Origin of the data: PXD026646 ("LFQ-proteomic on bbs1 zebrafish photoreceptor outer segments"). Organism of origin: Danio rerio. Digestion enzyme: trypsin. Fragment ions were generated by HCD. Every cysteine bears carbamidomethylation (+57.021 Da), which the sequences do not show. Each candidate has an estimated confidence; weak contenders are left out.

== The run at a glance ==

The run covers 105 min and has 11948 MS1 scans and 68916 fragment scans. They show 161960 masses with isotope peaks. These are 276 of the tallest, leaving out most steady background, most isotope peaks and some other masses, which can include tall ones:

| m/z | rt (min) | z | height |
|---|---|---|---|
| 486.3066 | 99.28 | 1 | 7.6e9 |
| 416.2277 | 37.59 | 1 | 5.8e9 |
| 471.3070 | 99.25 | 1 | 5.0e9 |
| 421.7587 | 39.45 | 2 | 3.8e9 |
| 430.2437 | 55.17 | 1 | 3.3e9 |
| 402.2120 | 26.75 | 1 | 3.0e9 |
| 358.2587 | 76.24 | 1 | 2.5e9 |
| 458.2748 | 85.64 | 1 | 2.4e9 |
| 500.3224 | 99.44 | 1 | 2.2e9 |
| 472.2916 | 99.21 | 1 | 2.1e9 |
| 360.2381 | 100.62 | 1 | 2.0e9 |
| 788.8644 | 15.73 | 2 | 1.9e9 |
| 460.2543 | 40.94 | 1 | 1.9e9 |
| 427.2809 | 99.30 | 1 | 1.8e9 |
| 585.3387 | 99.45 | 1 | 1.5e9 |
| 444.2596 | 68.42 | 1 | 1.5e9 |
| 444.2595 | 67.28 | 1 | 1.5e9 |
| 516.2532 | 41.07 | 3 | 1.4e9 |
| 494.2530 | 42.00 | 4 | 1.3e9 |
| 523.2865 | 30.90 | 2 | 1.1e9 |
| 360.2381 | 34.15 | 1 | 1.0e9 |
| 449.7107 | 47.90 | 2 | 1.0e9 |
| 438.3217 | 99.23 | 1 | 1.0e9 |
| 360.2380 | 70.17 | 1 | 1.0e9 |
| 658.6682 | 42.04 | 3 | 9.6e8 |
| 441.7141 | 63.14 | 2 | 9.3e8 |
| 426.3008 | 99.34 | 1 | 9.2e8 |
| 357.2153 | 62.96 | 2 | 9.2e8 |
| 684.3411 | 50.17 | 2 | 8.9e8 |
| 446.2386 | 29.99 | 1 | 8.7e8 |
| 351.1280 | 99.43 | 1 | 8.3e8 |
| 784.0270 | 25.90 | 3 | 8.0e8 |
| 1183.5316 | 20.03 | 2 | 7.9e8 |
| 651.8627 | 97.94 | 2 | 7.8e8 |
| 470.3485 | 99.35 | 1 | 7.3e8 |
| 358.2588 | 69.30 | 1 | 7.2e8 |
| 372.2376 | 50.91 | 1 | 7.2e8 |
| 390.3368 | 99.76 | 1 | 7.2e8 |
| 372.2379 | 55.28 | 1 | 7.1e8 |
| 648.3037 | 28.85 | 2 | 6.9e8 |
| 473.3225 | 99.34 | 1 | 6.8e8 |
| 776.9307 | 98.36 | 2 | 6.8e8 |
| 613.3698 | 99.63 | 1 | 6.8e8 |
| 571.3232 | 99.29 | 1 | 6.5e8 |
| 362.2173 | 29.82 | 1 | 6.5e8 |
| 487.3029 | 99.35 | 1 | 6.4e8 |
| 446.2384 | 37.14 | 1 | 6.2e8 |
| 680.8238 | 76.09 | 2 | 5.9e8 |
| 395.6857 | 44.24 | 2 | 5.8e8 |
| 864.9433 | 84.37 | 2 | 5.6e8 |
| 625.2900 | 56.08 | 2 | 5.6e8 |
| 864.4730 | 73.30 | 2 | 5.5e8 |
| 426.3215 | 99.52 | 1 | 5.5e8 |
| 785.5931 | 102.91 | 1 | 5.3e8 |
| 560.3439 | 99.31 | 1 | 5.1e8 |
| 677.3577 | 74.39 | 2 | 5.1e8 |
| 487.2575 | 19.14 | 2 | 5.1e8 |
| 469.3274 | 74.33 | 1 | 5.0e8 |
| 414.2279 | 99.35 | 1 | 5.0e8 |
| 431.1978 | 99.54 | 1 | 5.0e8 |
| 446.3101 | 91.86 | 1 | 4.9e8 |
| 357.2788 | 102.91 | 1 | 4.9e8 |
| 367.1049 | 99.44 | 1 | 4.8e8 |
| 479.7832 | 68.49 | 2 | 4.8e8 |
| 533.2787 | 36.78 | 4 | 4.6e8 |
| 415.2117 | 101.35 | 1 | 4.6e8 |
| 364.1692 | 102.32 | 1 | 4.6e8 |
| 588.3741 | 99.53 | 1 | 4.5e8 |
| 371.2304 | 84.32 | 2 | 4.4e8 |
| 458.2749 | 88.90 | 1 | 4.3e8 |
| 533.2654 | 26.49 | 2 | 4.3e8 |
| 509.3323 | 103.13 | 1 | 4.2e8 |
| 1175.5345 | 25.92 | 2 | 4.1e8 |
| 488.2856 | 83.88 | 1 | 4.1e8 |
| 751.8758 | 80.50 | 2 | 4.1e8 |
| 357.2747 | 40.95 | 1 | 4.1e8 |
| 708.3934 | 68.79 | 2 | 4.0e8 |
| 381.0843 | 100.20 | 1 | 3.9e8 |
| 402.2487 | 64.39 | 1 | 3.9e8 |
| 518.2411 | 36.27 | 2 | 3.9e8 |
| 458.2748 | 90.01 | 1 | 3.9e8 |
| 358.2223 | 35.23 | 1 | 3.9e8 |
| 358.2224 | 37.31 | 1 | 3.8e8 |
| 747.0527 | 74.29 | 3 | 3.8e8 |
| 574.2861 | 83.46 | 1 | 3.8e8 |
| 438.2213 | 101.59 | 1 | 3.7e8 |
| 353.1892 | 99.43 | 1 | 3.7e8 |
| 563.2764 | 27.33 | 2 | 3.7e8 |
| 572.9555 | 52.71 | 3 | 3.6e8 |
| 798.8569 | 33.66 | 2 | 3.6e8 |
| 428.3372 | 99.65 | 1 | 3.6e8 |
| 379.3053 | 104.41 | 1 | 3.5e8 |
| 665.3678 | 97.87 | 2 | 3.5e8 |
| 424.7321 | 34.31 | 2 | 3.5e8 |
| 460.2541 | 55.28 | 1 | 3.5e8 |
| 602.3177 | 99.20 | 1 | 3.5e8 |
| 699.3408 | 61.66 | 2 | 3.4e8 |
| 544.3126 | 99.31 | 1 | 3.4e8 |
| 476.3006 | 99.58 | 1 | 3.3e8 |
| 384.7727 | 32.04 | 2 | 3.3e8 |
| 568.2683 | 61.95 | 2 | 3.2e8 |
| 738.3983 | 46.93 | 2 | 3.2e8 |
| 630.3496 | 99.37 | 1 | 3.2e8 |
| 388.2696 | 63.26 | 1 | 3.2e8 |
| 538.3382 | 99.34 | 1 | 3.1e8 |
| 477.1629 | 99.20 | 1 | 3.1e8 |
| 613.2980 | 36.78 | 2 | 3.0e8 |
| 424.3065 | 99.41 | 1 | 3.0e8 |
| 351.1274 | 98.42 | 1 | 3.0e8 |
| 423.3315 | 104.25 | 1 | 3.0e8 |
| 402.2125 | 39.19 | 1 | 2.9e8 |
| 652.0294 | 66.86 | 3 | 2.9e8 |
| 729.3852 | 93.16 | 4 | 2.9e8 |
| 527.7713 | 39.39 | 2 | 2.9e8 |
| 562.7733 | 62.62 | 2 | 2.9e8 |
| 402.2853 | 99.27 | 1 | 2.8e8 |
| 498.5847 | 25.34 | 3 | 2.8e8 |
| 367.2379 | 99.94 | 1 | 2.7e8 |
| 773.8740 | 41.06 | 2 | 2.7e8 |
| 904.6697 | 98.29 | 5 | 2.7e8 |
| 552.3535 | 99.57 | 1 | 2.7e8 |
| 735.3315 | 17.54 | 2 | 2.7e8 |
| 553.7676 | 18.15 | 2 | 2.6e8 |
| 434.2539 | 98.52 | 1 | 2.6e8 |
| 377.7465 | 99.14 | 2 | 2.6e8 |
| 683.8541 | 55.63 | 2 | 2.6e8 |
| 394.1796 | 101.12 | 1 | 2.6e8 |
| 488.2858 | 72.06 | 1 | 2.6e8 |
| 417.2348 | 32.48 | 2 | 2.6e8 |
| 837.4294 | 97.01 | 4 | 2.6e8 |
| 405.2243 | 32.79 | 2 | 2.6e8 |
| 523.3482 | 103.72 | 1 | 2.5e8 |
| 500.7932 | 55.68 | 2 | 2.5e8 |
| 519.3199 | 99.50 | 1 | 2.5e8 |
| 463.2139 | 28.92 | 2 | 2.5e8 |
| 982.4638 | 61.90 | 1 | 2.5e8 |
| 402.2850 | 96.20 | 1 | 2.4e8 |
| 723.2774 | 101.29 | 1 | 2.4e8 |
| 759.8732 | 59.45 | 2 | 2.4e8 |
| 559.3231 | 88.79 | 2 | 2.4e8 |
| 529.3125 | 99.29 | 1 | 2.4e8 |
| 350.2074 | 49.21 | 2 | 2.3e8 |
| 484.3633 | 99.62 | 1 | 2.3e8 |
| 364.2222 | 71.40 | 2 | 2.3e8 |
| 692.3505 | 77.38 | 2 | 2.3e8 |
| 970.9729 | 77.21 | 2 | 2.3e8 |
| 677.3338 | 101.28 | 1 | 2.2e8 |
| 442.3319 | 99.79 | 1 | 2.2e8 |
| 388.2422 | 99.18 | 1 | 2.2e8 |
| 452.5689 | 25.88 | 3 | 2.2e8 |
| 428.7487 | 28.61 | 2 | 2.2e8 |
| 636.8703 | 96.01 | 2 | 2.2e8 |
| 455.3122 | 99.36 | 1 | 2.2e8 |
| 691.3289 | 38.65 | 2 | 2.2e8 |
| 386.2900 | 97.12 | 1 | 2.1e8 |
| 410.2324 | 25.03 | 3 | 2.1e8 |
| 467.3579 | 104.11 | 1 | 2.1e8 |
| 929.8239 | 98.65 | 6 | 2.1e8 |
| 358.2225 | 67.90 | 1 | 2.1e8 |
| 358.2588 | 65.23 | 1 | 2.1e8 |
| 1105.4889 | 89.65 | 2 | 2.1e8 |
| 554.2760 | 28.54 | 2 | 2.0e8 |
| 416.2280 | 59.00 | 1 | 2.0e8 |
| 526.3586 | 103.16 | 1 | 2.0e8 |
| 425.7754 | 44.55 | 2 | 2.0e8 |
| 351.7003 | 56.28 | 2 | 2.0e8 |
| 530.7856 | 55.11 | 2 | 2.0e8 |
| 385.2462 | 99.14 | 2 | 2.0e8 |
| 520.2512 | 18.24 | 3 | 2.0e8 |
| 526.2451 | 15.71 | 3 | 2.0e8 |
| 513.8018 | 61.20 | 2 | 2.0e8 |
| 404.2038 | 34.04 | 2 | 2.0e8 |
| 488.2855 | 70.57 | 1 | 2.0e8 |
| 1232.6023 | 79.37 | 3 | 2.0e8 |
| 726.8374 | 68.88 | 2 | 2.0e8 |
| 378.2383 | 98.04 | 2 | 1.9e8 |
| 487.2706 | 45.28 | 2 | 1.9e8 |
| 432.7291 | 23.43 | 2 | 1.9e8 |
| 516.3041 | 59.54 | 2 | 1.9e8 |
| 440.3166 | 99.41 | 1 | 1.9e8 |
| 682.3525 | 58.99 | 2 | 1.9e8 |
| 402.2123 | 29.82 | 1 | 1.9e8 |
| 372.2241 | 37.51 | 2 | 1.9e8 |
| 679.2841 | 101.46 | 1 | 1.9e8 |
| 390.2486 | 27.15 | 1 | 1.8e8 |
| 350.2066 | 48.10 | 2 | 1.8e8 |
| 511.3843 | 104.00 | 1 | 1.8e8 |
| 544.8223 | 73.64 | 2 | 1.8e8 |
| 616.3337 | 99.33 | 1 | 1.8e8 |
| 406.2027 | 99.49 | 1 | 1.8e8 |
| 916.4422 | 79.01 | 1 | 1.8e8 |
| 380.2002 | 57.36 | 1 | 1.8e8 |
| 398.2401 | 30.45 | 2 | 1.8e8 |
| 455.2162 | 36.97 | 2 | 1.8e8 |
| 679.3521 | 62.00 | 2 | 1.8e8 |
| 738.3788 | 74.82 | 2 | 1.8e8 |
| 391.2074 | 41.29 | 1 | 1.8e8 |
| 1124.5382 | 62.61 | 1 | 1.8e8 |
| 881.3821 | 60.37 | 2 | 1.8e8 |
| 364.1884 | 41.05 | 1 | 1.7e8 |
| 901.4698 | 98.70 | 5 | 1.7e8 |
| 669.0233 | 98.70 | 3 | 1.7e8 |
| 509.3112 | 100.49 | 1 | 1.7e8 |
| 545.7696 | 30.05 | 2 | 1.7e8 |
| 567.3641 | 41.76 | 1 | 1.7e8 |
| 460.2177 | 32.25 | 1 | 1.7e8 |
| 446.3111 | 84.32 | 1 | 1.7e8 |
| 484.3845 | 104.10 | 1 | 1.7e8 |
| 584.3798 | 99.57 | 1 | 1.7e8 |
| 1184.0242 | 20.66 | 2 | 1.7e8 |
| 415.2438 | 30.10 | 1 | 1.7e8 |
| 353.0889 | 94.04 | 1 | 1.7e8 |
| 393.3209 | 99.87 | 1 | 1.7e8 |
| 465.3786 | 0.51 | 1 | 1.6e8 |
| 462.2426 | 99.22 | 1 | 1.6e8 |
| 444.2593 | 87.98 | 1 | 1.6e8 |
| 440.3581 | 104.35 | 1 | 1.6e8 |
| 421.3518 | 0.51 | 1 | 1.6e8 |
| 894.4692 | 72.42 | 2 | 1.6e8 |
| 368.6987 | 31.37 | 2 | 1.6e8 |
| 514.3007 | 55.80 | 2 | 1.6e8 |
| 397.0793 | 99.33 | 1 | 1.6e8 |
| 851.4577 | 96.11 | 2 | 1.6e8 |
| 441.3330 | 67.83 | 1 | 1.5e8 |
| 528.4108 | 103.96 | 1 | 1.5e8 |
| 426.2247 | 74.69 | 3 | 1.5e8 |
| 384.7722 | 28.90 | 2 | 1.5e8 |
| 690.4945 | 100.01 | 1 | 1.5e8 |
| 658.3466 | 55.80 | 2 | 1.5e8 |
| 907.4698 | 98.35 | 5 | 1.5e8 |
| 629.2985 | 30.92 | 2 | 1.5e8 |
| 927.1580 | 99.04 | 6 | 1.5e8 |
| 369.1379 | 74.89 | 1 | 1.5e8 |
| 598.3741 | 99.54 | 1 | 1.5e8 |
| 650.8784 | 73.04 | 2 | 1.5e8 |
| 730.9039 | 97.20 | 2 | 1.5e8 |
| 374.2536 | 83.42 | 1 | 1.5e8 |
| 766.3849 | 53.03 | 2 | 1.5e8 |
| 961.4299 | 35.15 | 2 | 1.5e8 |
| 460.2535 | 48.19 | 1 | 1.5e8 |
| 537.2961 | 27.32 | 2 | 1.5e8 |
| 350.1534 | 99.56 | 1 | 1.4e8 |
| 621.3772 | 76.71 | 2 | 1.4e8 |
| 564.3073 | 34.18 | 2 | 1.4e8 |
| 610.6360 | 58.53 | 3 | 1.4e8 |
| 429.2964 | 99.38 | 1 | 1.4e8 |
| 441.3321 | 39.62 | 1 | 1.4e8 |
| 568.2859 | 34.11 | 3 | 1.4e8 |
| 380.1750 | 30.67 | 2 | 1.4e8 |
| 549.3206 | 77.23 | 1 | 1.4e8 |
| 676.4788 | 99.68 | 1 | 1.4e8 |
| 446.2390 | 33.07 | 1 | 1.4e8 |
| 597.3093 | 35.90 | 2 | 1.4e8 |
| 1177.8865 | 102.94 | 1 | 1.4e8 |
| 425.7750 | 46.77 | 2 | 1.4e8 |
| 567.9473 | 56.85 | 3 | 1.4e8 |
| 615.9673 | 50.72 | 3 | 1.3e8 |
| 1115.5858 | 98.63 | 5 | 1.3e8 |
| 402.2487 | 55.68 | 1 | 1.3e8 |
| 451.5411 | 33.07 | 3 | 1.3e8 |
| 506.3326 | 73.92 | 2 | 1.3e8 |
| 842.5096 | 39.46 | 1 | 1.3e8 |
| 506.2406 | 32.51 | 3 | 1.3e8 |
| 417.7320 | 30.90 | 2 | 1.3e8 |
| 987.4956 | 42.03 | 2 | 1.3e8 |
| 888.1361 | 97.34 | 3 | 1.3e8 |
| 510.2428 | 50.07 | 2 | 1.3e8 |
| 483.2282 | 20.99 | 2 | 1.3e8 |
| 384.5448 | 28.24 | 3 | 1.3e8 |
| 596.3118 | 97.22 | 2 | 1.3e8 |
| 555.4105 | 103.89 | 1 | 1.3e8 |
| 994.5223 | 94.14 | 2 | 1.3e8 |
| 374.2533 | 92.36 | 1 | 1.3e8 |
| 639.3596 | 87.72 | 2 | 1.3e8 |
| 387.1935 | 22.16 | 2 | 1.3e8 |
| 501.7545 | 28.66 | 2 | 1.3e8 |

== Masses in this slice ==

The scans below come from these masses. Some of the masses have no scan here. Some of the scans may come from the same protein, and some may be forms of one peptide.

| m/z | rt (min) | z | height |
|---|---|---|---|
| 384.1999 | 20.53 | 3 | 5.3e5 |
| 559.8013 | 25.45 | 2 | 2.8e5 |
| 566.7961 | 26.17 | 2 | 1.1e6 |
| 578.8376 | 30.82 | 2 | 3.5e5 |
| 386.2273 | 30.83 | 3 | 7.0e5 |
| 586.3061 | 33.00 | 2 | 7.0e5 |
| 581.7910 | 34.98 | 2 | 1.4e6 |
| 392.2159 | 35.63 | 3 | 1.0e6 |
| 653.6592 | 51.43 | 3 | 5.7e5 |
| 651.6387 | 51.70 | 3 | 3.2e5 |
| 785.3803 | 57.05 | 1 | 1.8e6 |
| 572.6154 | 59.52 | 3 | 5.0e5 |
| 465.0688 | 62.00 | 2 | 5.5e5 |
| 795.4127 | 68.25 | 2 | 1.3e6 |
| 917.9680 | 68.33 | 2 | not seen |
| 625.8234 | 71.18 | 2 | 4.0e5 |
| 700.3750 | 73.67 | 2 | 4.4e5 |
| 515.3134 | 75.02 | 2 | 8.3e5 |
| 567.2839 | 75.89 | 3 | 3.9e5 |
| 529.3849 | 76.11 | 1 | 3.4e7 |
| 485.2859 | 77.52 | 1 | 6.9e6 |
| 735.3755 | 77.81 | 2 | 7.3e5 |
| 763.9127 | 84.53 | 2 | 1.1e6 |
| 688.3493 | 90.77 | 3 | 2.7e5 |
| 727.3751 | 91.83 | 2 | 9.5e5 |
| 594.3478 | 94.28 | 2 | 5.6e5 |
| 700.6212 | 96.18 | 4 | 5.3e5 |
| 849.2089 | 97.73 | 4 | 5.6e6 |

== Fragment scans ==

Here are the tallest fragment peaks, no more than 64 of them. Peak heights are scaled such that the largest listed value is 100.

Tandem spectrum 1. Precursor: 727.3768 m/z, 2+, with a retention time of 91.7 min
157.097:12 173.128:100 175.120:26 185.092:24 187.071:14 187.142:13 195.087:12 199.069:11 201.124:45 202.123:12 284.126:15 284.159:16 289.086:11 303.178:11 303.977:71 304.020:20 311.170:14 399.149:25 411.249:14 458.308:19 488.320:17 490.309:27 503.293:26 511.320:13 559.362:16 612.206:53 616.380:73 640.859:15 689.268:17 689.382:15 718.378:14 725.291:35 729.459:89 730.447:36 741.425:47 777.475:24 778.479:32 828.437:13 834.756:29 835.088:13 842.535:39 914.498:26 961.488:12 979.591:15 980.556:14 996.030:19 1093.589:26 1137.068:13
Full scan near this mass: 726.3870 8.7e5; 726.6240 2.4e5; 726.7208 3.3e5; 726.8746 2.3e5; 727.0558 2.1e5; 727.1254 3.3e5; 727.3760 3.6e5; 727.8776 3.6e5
Best candidate: [+42.0106]-MDADHLLGASIIR, 99%
Annotation: 175.120 (y1), 488.320 (y4), 559.362 (y5), 616.380 (y6), 729.459 (y7), 842.535 (y8), 979.591 (y9), 490.309 (y9++), 640.859 (y12++), 289.086 (b2), 612.206 (b5), 725.291 (b6), 718.378 (precursor-H2O++)

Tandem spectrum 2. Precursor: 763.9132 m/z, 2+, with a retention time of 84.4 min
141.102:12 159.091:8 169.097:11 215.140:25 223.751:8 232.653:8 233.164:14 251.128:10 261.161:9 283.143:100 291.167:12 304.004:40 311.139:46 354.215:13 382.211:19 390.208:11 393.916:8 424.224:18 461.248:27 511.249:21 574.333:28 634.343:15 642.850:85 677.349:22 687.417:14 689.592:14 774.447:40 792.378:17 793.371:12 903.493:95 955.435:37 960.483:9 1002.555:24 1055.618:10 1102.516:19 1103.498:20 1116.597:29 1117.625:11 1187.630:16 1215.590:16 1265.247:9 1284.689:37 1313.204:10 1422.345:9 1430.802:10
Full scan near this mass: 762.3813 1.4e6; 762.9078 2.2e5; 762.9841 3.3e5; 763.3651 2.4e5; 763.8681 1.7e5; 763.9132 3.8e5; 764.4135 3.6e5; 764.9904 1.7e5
Best candidate: ELPANVESLLAQSR, 99%
Annotation: 390.208 (y3), 461.248 (y4), 574.333 (y5), 687.417 (y6), 774.447 (y7), 903.493 (y8), 1002.555 (y9), 1116.597 (y10), 1187.630 (y11), 1284.689 (y12), 642.850 (y12++), 634.343 (y12-NH3++), 215.140 (a2), 141.102 (internal PA-CO), 169.097 (internal PA), 382.211 (internal PANV), 511.249 (internal PANVE)

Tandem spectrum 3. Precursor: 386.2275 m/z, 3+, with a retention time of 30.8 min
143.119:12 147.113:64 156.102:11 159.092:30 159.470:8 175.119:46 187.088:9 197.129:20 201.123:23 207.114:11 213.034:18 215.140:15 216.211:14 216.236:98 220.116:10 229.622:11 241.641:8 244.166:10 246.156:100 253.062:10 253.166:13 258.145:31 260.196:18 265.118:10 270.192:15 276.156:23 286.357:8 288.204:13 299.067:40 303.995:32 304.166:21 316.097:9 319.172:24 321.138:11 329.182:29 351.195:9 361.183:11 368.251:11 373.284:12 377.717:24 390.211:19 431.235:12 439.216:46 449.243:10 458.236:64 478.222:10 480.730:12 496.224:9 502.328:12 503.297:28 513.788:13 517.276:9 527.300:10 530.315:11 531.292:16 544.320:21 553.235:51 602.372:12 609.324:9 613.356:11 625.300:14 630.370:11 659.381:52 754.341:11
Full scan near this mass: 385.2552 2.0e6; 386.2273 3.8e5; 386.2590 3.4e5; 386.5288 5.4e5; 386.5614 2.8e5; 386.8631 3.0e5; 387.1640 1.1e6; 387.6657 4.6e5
Best candidate: LRQEQELLK, 85%; another sequence or form, 15%
Annotation: 147.113 (y1), 260.196 (y2), 373.284 (y3), 502.328 (y4), 630.370 (y5), 270.192 (b2), 527.300 (b4), 449.243 (b7++), 613.356 (y5-NH3), 513.788 (y8-NH3++), 253.166 (b2-NH3), 319.172 (b5-H2O++)

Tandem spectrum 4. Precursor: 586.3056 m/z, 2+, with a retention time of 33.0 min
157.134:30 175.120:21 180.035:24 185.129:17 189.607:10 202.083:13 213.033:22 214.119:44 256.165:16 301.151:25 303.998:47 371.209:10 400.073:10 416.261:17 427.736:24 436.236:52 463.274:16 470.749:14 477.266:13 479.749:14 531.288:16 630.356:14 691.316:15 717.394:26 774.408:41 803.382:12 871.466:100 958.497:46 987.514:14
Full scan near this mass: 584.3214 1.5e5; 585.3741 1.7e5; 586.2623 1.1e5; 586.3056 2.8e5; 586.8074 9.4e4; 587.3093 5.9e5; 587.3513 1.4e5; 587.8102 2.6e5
Best candidate: VNSPGSVDQLR, 99%
Annotation: 175.120 (y1), 416.261 (y3), 531.288 (y4), 630.356 (y5), 717.394 (y6), 774.408 (y7), 871.466 (y8), 436.236 (y8++), 958.497 (y9), 479.749 (y9++), 214.119 (b2), 301.151 (b3), 470.749 (y9-H2O++), 202.083 (internal NS)

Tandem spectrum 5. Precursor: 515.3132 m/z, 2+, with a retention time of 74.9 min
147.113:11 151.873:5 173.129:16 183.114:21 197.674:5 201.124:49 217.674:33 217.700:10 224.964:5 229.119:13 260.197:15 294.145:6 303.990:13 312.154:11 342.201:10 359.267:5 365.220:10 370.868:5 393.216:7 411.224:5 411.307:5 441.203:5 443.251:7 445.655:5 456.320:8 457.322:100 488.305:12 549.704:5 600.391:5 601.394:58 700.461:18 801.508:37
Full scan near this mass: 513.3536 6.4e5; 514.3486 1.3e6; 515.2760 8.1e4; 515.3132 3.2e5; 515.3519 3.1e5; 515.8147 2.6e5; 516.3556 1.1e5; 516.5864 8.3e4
Best candidate: EVTVLEVIK, 99%
Annotation: 147.113 (y1), 260.197 (y2), 359.267 (y3), 488.305 (y4), 601.394 (y5), 700.461 (y6), 801.508 (y7), 229.119 (b2), 312.154 (b3-H2O), 411.224 (b4-H2O), 201.124 (a2), 342.201 (internal VLE), 443.251 (internal TVLE)

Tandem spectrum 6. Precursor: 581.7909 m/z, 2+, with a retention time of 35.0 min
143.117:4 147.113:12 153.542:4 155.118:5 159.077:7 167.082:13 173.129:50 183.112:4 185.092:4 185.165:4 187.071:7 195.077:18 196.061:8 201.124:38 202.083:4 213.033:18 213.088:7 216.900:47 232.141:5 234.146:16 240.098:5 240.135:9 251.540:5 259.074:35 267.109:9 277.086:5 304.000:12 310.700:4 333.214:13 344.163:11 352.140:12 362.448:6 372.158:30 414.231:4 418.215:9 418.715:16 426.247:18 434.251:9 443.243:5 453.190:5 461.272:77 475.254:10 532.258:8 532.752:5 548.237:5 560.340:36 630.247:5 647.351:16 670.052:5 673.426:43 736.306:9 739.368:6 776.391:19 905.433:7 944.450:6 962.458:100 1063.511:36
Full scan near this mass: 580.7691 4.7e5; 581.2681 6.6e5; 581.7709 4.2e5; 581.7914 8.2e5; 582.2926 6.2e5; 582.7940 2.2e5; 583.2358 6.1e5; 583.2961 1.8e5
Best candidate: VTGEEWQVSK, 99%
Annotation: 147.113 (y1), 234.146 (y2), 333.214 (y3), 461.272 (y4), 647.351 (y5), 776.391 (y6), 905.433 (y7), 962.458 (y8), 1063.511 (y9), 532.258 (y9++), 201.124 (b2), 944.450 (y8-H2O), 183.112 (b2-H2O), 240.135 (b3-H2O), 173.129 (a2), 159.077 (internal TG), 187.071 (internal GE)

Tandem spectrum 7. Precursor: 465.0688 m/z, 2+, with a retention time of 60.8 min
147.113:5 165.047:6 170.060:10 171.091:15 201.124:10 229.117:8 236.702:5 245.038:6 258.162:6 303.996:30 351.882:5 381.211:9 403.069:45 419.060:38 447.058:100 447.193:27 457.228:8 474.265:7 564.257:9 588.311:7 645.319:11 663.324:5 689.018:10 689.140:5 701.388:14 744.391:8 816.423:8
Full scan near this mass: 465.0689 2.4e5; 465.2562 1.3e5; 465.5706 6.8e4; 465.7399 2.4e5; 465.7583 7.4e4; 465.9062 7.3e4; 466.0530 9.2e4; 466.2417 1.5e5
Best candidate: unidentified

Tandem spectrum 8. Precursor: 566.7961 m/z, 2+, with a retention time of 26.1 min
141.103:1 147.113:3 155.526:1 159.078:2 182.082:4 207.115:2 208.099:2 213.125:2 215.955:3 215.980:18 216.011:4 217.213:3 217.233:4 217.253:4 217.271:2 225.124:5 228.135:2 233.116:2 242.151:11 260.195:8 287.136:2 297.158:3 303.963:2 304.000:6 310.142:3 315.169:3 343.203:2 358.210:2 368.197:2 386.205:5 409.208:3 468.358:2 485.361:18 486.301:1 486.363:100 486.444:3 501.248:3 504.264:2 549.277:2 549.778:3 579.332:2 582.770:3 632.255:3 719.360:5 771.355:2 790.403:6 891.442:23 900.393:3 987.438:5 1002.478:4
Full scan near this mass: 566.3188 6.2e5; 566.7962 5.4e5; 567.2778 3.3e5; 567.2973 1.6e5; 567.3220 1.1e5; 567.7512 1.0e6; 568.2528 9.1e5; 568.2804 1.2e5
Best candidate: LQTANTEDIK, 99%
Annotation: 147.113 (y1), 260.195 (y2), 504.264 (y4), 719.360 (y6), 790.403 (y7), 891.442 (y8), 242.151 (b2), 343.203 (b3), 1002.478 (y9-NH3), 501.248 (y9-H2O++), 225.124 (b2-NH3), 287.136 (internal TAN)

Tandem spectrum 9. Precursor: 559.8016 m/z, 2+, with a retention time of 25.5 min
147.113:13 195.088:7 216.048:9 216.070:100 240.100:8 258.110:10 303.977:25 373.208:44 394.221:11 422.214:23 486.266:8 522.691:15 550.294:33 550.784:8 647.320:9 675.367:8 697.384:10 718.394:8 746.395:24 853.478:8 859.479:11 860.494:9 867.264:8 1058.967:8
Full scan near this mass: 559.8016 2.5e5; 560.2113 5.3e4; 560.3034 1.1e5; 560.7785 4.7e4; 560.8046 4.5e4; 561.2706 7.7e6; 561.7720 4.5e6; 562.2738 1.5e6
Best candidate: HGAGVPAGVPEK, 99%
Annotation: 147.113 (y1), 373.208 (y3), 697.384 (y7), 853.478 (y9), 195.088 (b2), 422.214 (b5), 647.320 (b8), 746.395 (b9), 394.221 (a5), 718.394 (a9)

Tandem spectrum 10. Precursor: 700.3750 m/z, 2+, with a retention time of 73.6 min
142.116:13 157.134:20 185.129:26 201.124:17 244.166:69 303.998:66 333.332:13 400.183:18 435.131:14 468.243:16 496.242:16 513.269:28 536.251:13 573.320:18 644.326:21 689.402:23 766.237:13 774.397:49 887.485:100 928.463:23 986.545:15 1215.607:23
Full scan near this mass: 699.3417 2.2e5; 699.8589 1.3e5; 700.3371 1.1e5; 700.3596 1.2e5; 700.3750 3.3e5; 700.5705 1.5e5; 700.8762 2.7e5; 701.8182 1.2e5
Best candidate: LADNVLSNLTDPK, 99%
Annotation: 244.166 (y2), 573.320 (y5), 774.397 (y7), 887.485 (y8), 986.545 (y9), 1215.607 (y11), 185.129 (b2), 513.269 (b5), 496.242 (b5-NH3), 157.134 (a2), 201.124 (internal LS), 400.183 (internal ADNV)

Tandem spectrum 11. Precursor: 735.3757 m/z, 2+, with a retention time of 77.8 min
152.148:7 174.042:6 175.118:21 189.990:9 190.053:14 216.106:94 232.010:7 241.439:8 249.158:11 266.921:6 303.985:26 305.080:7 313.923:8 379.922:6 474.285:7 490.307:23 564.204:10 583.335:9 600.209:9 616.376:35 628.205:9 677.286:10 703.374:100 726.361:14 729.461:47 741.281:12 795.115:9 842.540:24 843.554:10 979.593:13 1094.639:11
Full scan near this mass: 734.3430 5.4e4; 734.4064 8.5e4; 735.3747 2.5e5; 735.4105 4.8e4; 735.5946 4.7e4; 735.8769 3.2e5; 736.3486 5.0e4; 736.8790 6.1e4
Compared with scan 1, the neutral mass is about 16.00 Da heavier. The peaks in common include that scan's y1, y6, y7, y8, y9 and y9++. Shifted by that mass: scan 1's b2 to 305.080, b5 to 628.205, b6 to 741.281.
Best candidate: [+42.0106]-M[+15.9949]DADHLLGASIIR, 99%
Annotation: 175.118 (y1), 616.376 (y6), 729.461 (y7), 842.540 (y8), 979.593 (y9), 490.307 (y9++), 1094.639 (y10), 583.335 (y11++), 190.053 (b1), 305.080 (b2), 628.205 (b5), 741.281 (b6), 564.204 (b5-CH4SO), 677.286 (b6-CH4SO), 600.209 (a5), 703.374 (precursor-CH4SO++), 726.361 (precursor-H2O++)

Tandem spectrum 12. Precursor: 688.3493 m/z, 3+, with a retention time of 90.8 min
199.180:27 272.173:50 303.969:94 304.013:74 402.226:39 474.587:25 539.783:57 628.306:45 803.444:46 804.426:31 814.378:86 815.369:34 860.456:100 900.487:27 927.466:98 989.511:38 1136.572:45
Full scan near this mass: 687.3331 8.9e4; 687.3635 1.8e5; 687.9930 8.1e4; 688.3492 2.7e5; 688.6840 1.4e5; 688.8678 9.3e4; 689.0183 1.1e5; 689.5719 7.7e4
Best candidate: RVAGDEWLFEGPGTYIPR, 90%
Annotation: 272.173 (y2), 803.444 (y7), 402.226 (y7++), 860.456 (y8), 989.511 (y9), 1136.572 (y10), 628.306 (b6), 814.378 (b7), 927.466 (b8)

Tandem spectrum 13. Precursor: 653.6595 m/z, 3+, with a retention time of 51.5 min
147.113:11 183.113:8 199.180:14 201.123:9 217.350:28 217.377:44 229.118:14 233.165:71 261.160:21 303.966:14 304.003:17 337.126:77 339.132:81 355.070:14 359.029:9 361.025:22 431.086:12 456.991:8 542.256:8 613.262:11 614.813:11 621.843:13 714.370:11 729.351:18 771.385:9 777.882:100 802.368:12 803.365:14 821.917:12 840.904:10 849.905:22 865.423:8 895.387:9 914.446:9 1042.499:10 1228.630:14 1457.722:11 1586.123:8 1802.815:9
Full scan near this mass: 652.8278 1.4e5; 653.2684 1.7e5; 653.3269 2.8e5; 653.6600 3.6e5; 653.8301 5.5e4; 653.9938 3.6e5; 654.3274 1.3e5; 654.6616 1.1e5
Best candidate: LDSTNAQSVQMDHASLLK picked at isotope +1, 90%
Annotation: 147.113 (y1), 1228.630 (y11), 614.813 (y11++), 714.370 (y13++), 771.385 (y14++), 821.917 (y15++), 865.423 (y16++), 229.118 (b2), 849.905 (b16++), 914.446 (y17-NH3++), 201.123 (a2)

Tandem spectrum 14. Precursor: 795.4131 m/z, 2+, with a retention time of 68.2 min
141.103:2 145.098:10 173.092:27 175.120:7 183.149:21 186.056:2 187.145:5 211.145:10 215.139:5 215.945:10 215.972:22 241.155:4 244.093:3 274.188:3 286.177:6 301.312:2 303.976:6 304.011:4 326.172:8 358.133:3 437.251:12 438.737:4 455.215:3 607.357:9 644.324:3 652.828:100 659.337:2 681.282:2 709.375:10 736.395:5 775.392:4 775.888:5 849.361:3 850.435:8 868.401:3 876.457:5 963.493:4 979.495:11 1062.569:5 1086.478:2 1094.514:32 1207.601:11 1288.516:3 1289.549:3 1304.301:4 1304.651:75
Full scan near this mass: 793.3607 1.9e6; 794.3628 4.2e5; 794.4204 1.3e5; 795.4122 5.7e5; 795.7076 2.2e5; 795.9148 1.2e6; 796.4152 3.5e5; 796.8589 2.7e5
Best candidate: TAIPLDENEGIYVR, 99%
Annotation: 175.120 (y1), 274.188 (y2), 437.251 (y3), 607.357 (y5), 736.395 (y6), 850.435 (y7), 979.495 (y8), 1094.514 (y9), 1207.601 (y10), 1304.651 (y11), 652.828 (y11++), 709.375 (y12++), 173.092 (b2), 286.177 (b3), 644.324 (y11-NH3++), 145.098 (a2), 183.149 (internal IP-CO), 211.145 (internal IP), 244.093 (internal EN), 326.172 (internal PLD), 455.215 (internal PLDE)

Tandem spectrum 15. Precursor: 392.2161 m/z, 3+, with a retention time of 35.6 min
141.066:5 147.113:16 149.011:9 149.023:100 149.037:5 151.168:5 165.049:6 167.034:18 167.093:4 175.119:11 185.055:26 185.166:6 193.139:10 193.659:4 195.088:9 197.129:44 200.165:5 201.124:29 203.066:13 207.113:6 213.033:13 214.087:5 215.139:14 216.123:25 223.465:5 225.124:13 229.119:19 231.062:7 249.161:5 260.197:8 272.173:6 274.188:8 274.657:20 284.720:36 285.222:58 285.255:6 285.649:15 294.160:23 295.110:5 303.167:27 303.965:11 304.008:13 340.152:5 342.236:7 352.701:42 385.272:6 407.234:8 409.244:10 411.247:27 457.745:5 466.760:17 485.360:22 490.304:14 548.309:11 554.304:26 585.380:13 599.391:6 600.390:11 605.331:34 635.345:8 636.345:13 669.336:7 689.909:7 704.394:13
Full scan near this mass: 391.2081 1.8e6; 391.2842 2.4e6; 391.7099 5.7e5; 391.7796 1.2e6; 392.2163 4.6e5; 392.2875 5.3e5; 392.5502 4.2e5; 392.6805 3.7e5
Best candidate: ELDLVGHHVR, 99%
Annotation: 175.119 (y1), 274.188 (y2), 411.247 (y3), 548.309 (y4), 274.657 (y4++), 605.331 (y5), 303.167 (y5++), 704.394 (y6), 352.701 (y6++), 409.244 (y7++), 466.760 (y8++), 457.745 (y8-H2O++), 225.124 (b2-H2O), 340.152 (b3-H2O), 215.139 (a2)

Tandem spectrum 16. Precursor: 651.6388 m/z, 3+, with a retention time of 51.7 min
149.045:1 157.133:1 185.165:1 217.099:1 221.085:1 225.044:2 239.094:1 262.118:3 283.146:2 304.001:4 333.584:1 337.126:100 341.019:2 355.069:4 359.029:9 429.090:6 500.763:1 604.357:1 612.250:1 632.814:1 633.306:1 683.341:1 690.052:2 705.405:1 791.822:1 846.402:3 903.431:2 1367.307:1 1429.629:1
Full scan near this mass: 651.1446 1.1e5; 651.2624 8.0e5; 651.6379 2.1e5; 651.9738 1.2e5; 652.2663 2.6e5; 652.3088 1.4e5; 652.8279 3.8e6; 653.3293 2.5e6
Best candidate: FNYYTHSDGYTSTGVIK, 90%
Annotation: 604.357 (y6), 705.405 (y7), 632.814 (y12++), 683.341 (y13++), 846.402 (y15++), 903.431 (y16++), 262.118 (b2)

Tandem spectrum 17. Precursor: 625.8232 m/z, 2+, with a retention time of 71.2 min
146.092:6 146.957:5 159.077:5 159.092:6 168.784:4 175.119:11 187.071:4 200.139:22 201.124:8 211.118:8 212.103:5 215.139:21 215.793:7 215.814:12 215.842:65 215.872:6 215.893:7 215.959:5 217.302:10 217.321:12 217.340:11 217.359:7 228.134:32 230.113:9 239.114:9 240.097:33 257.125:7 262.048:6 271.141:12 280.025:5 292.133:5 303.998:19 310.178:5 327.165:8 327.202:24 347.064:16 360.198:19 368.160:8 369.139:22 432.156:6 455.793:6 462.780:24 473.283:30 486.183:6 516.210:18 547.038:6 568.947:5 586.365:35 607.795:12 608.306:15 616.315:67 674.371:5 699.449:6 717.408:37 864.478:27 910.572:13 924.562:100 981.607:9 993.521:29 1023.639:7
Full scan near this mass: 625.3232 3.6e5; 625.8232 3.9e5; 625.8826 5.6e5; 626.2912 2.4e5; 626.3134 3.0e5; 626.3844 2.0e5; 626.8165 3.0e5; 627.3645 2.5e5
Best candidate: QQEFMLLNAR picked at isotope +1, 99%
Annotation: 175.119 (y1), 360.198 (y3), 473.283 (y4), 586.365 (y5), 717.408 (y6), 864.478 (y7), 993.521 (y8), 257.125 (b2), 239.114 (b2-H2O), 240.097 (b2-NH3), 368.160 (b3-H2O), 369.139 (b3-NH3), 516.210 (b4-NH3), 616.315 (precursor-H2O++)

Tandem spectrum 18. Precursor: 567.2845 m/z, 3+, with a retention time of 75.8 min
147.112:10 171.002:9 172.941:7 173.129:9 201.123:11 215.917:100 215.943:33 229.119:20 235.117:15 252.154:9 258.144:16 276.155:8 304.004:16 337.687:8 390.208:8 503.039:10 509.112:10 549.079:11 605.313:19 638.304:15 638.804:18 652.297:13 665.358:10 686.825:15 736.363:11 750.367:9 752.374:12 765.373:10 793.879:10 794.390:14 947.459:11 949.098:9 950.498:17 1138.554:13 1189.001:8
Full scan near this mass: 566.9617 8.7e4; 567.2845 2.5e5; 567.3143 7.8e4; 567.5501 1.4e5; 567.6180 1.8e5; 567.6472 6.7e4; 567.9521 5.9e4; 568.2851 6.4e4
Best candidate: LDVPHGMPTFESIEK, 99%
Annotation: 147.112 (y1), 276.155 (y2), 605.313 (y5), 752.374 (y6), 950.498 (y8), 1138.554 (y10), 638.304 (y11++), 686.825 (y12++), 736.363 (y13++), 793.879 (y14++), 229.119 (b2), 750.367 (b7), 258.144 (y2-H2O), 201.123 (a2), 638.804 (y11++ 13C)

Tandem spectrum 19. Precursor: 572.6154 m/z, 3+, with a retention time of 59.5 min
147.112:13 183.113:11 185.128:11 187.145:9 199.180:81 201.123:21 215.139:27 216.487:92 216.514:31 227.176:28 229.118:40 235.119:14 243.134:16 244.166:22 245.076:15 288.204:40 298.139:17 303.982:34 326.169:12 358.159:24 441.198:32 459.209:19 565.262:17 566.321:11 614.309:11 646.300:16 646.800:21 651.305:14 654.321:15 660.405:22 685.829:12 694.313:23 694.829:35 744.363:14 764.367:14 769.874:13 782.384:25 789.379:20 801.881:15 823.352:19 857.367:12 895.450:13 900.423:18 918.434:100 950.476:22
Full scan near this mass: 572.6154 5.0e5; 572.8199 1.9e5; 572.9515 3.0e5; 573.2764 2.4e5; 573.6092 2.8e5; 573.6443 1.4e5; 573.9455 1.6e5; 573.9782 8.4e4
Against scan 18, the neutral mass is about 15.99 Da heavier. Recurring here: scan 18's b2, y1 and y8. Shifted by that mass, divided by the ion's charge: scan 18's y11++ to 646.300, y12++ to 694.829, y13++ to 744.363, y14++ to 801.881.
Best candidate: LDVPHGM[+15.9949]PTFESIEK, 90%
Annotation: 147.112 (y1), 950.476 (y8), 646.300 (y11++), 694.829 (y12++), 744.363 (y13++), 801.881 (y14++), 229.118 (b2), 685.829 (y12-H2O++), 769.874 (y14-CH4SO++), 201.123 (a2), 646.800 (y11++ 13C)

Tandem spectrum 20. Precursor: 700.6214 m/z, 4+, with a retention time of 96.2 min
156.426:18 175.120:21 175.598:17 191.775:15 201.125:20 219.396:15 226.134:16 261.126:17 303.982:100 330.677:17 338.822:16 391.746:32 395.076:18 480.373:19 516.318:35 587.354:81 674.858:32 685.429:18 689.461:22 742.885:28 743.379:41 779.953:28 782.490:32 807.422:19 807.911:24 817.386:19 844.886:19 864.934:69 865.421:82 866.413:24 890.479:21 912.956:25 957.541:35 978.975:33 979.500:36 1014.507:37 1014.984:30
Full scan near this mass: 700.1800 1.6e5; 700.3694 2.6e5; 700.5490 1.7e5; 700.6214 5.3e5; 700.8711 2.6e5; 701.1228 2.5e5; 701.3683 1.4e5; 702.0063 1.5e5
Best candidate: RPIAQWHPLQQEEDIDAALAALNAK picked at isotope +1, 90%
Annotation: 516.318 (y5), 587.354 (y6), 957.541 (y10), 742.885 (b12++), 807.422 (b13++), 864.934 (b14++), 978.975 (b16++), 1014.507 (b17++), 201.125 (y2-NH3), 175.120 (b3-H2O++), 912.956 (b15-NH3++)

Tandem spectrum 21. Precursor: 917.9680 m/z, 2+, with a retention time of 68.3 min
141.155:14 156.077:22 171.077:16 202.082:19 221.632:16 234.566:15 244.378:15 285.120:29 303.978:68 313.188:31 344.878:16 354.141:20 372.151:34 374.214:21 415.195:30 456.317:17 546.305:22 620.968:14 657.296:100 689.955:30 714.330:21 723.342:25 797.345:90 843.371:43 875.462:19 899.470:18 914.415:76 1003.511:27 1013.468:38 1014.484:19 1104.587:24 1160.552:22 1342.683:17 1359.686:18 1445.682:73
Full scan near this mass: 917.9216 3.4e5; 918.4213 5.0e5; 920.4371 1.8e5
Best candidate: LAQYQDLQDTLTAAQR, 90%
Annotation: 374.214 (y3), 546.305 (y5), 875.462 (y8), 1003.511 (y9), 1359.686 (y12), 313.188 (b3), 1342.683 (y12-NH3)

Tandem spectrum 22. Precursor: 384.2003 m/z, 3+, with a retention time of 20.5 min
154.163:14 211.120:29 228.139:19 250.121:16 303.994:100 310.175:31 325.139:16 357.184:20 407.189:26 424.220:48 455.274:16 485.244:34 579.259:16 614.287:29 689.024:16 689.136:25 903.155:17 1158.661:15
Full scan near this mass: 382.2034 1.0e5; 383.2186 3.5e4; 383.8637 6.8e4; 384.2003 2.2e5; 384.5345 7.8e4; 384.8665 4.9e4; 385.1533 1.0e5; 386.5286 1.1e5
Best candidate: AREQELNYK, 99%
Annotation: 310.175 (y2), 424.220 (y3), 357.184 (b3), 485.244 (b4), 614.287 (b5), 407.189 (y3-NH3), 211.120 (b2-NH3)

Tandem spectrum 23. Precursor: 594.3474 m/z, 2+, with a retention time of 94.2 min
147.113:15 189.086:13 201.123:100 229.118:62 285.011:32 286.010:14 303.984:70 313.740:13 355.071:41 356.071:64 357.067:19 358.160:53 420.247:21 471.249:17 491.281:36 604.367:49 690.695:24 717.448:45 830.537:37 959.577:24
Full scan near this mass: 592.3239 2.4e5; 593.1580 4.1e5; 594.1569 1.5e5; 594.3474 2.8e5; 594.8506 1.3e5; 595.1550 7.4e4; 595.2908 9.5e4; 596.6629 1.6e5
Best candidate: DLELLIATATK, 99%
Annotation: 147.113 (y1), 420.247 (y4), 491.281 (y5), 604.367 (y6), 717.448 (y7), 830.537 (y8), 959.577 (y9), 229.118 (b2), 358.160 (b3), 471.249 (b4), 201.123 (a2)

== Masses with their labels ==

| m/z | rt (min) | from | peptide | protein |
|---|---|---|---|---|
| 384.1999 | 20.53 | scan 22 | AREQELNYK | mvp |
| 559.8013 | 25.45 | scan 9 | HGAGVPAGVPEK | cast |
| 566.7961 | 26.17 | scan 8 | LQTANTEDIK | nucb1 |
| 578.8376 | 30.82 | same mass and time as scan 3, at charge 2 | LRQEQELLK | nucb1 |
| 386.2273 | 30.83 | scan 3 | LRQEQELLK | nucb1 |
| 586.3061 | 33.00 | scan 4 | VNSPGSVDQLR | nucb1 |
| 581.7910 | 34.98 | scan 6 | VTGEEWQVSK | mvp |
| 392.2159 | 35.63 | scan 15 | ELDLVGHHVR | nucb1 |
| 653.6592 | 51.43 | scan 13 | LDSTNAQSVQMDHASLLK picked at isotope +1 | nucb1 |
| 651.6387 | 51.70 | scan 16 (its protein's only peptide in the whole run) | FNYYTHSDGYTSTGVIK | mag (rests on one peptide) |
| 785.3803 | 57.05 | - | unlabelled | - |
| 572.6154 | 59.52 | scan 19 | LDVPHGM[+15.9949]PTFESIEK | plgrkt |
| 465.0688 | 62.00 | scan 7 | unlabelled | - |
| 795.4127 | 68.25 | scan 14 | TAIPLDENEGIYVR | mvp |
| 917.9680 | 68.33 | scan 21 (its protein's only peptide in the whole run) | LAQYQDLQDTLTAAQR | nudt2 (rests on one peptide) |
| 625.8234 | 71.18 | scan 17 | QQEFMLLNAR picked at isotope +1 | plgrkt |
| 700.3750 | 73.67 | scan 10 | LADNVLSNLTDPK | cast |
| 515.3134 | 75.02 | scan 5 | EVTVLEVIK | mvp |
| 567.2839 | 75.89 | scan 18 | LDVPHGMPTFESIEK | plgrkt |
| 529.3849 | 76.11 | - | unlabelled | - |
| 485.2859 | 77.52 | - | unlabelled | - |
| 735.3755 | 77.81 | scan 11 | [+42.0106]-M[+15.9949]DADHLLGASIIR | mvp |
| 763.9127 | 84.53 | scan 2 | ELPANVESLLAQSR | mvp |
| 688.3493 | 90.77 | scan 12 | RVAGDEWLFEGPGTYIPR | mvp |
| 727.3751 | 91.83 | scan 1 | [+42.0106]-MDADHLLGASIIR | mvp |
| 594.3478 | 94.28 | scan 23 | DLELLIATATK | nucb1 |
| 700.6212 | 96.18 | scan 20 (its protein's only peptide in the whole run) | RPIAQWHPLQQEEDIDAALAALNAK picked at isotope +1 | syt2b (rests on one peptide) |
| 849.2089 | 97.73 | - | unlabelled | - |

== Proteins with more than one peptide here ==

- Scans 1, 2, 5, 6, 11, 12, 14 and 22: 7 peptides of Major vault protein (mvp, Q6P3L0). These scans cover residues 1-13, 141-158, 160-168, 195-204, 395-408, 435-448 and 769-777 of its 863 residues.
- Scans 3, 4, 8, 13, 15 and 23: 6 peptides of Nucleobindin-1 (nucb1, A0A8M2BBG2). These scans cover residues 65-74, 81-90, 112-129, 146-156, 212-222 and 361-369 of its 455 residues.
- Scans 9 and 10: 2 peptides of Calpastatin (cast, A0A8M3ALB2). These scans cover residues 244-255 and 783-795 of its 845 residues.
- Scans 17, 18 and 19: 2 peptides of Plasminogen receptor (KT) (plgrkt, Q499A2). These scans cover residues 16-25 and 121-135 of its 149 residues.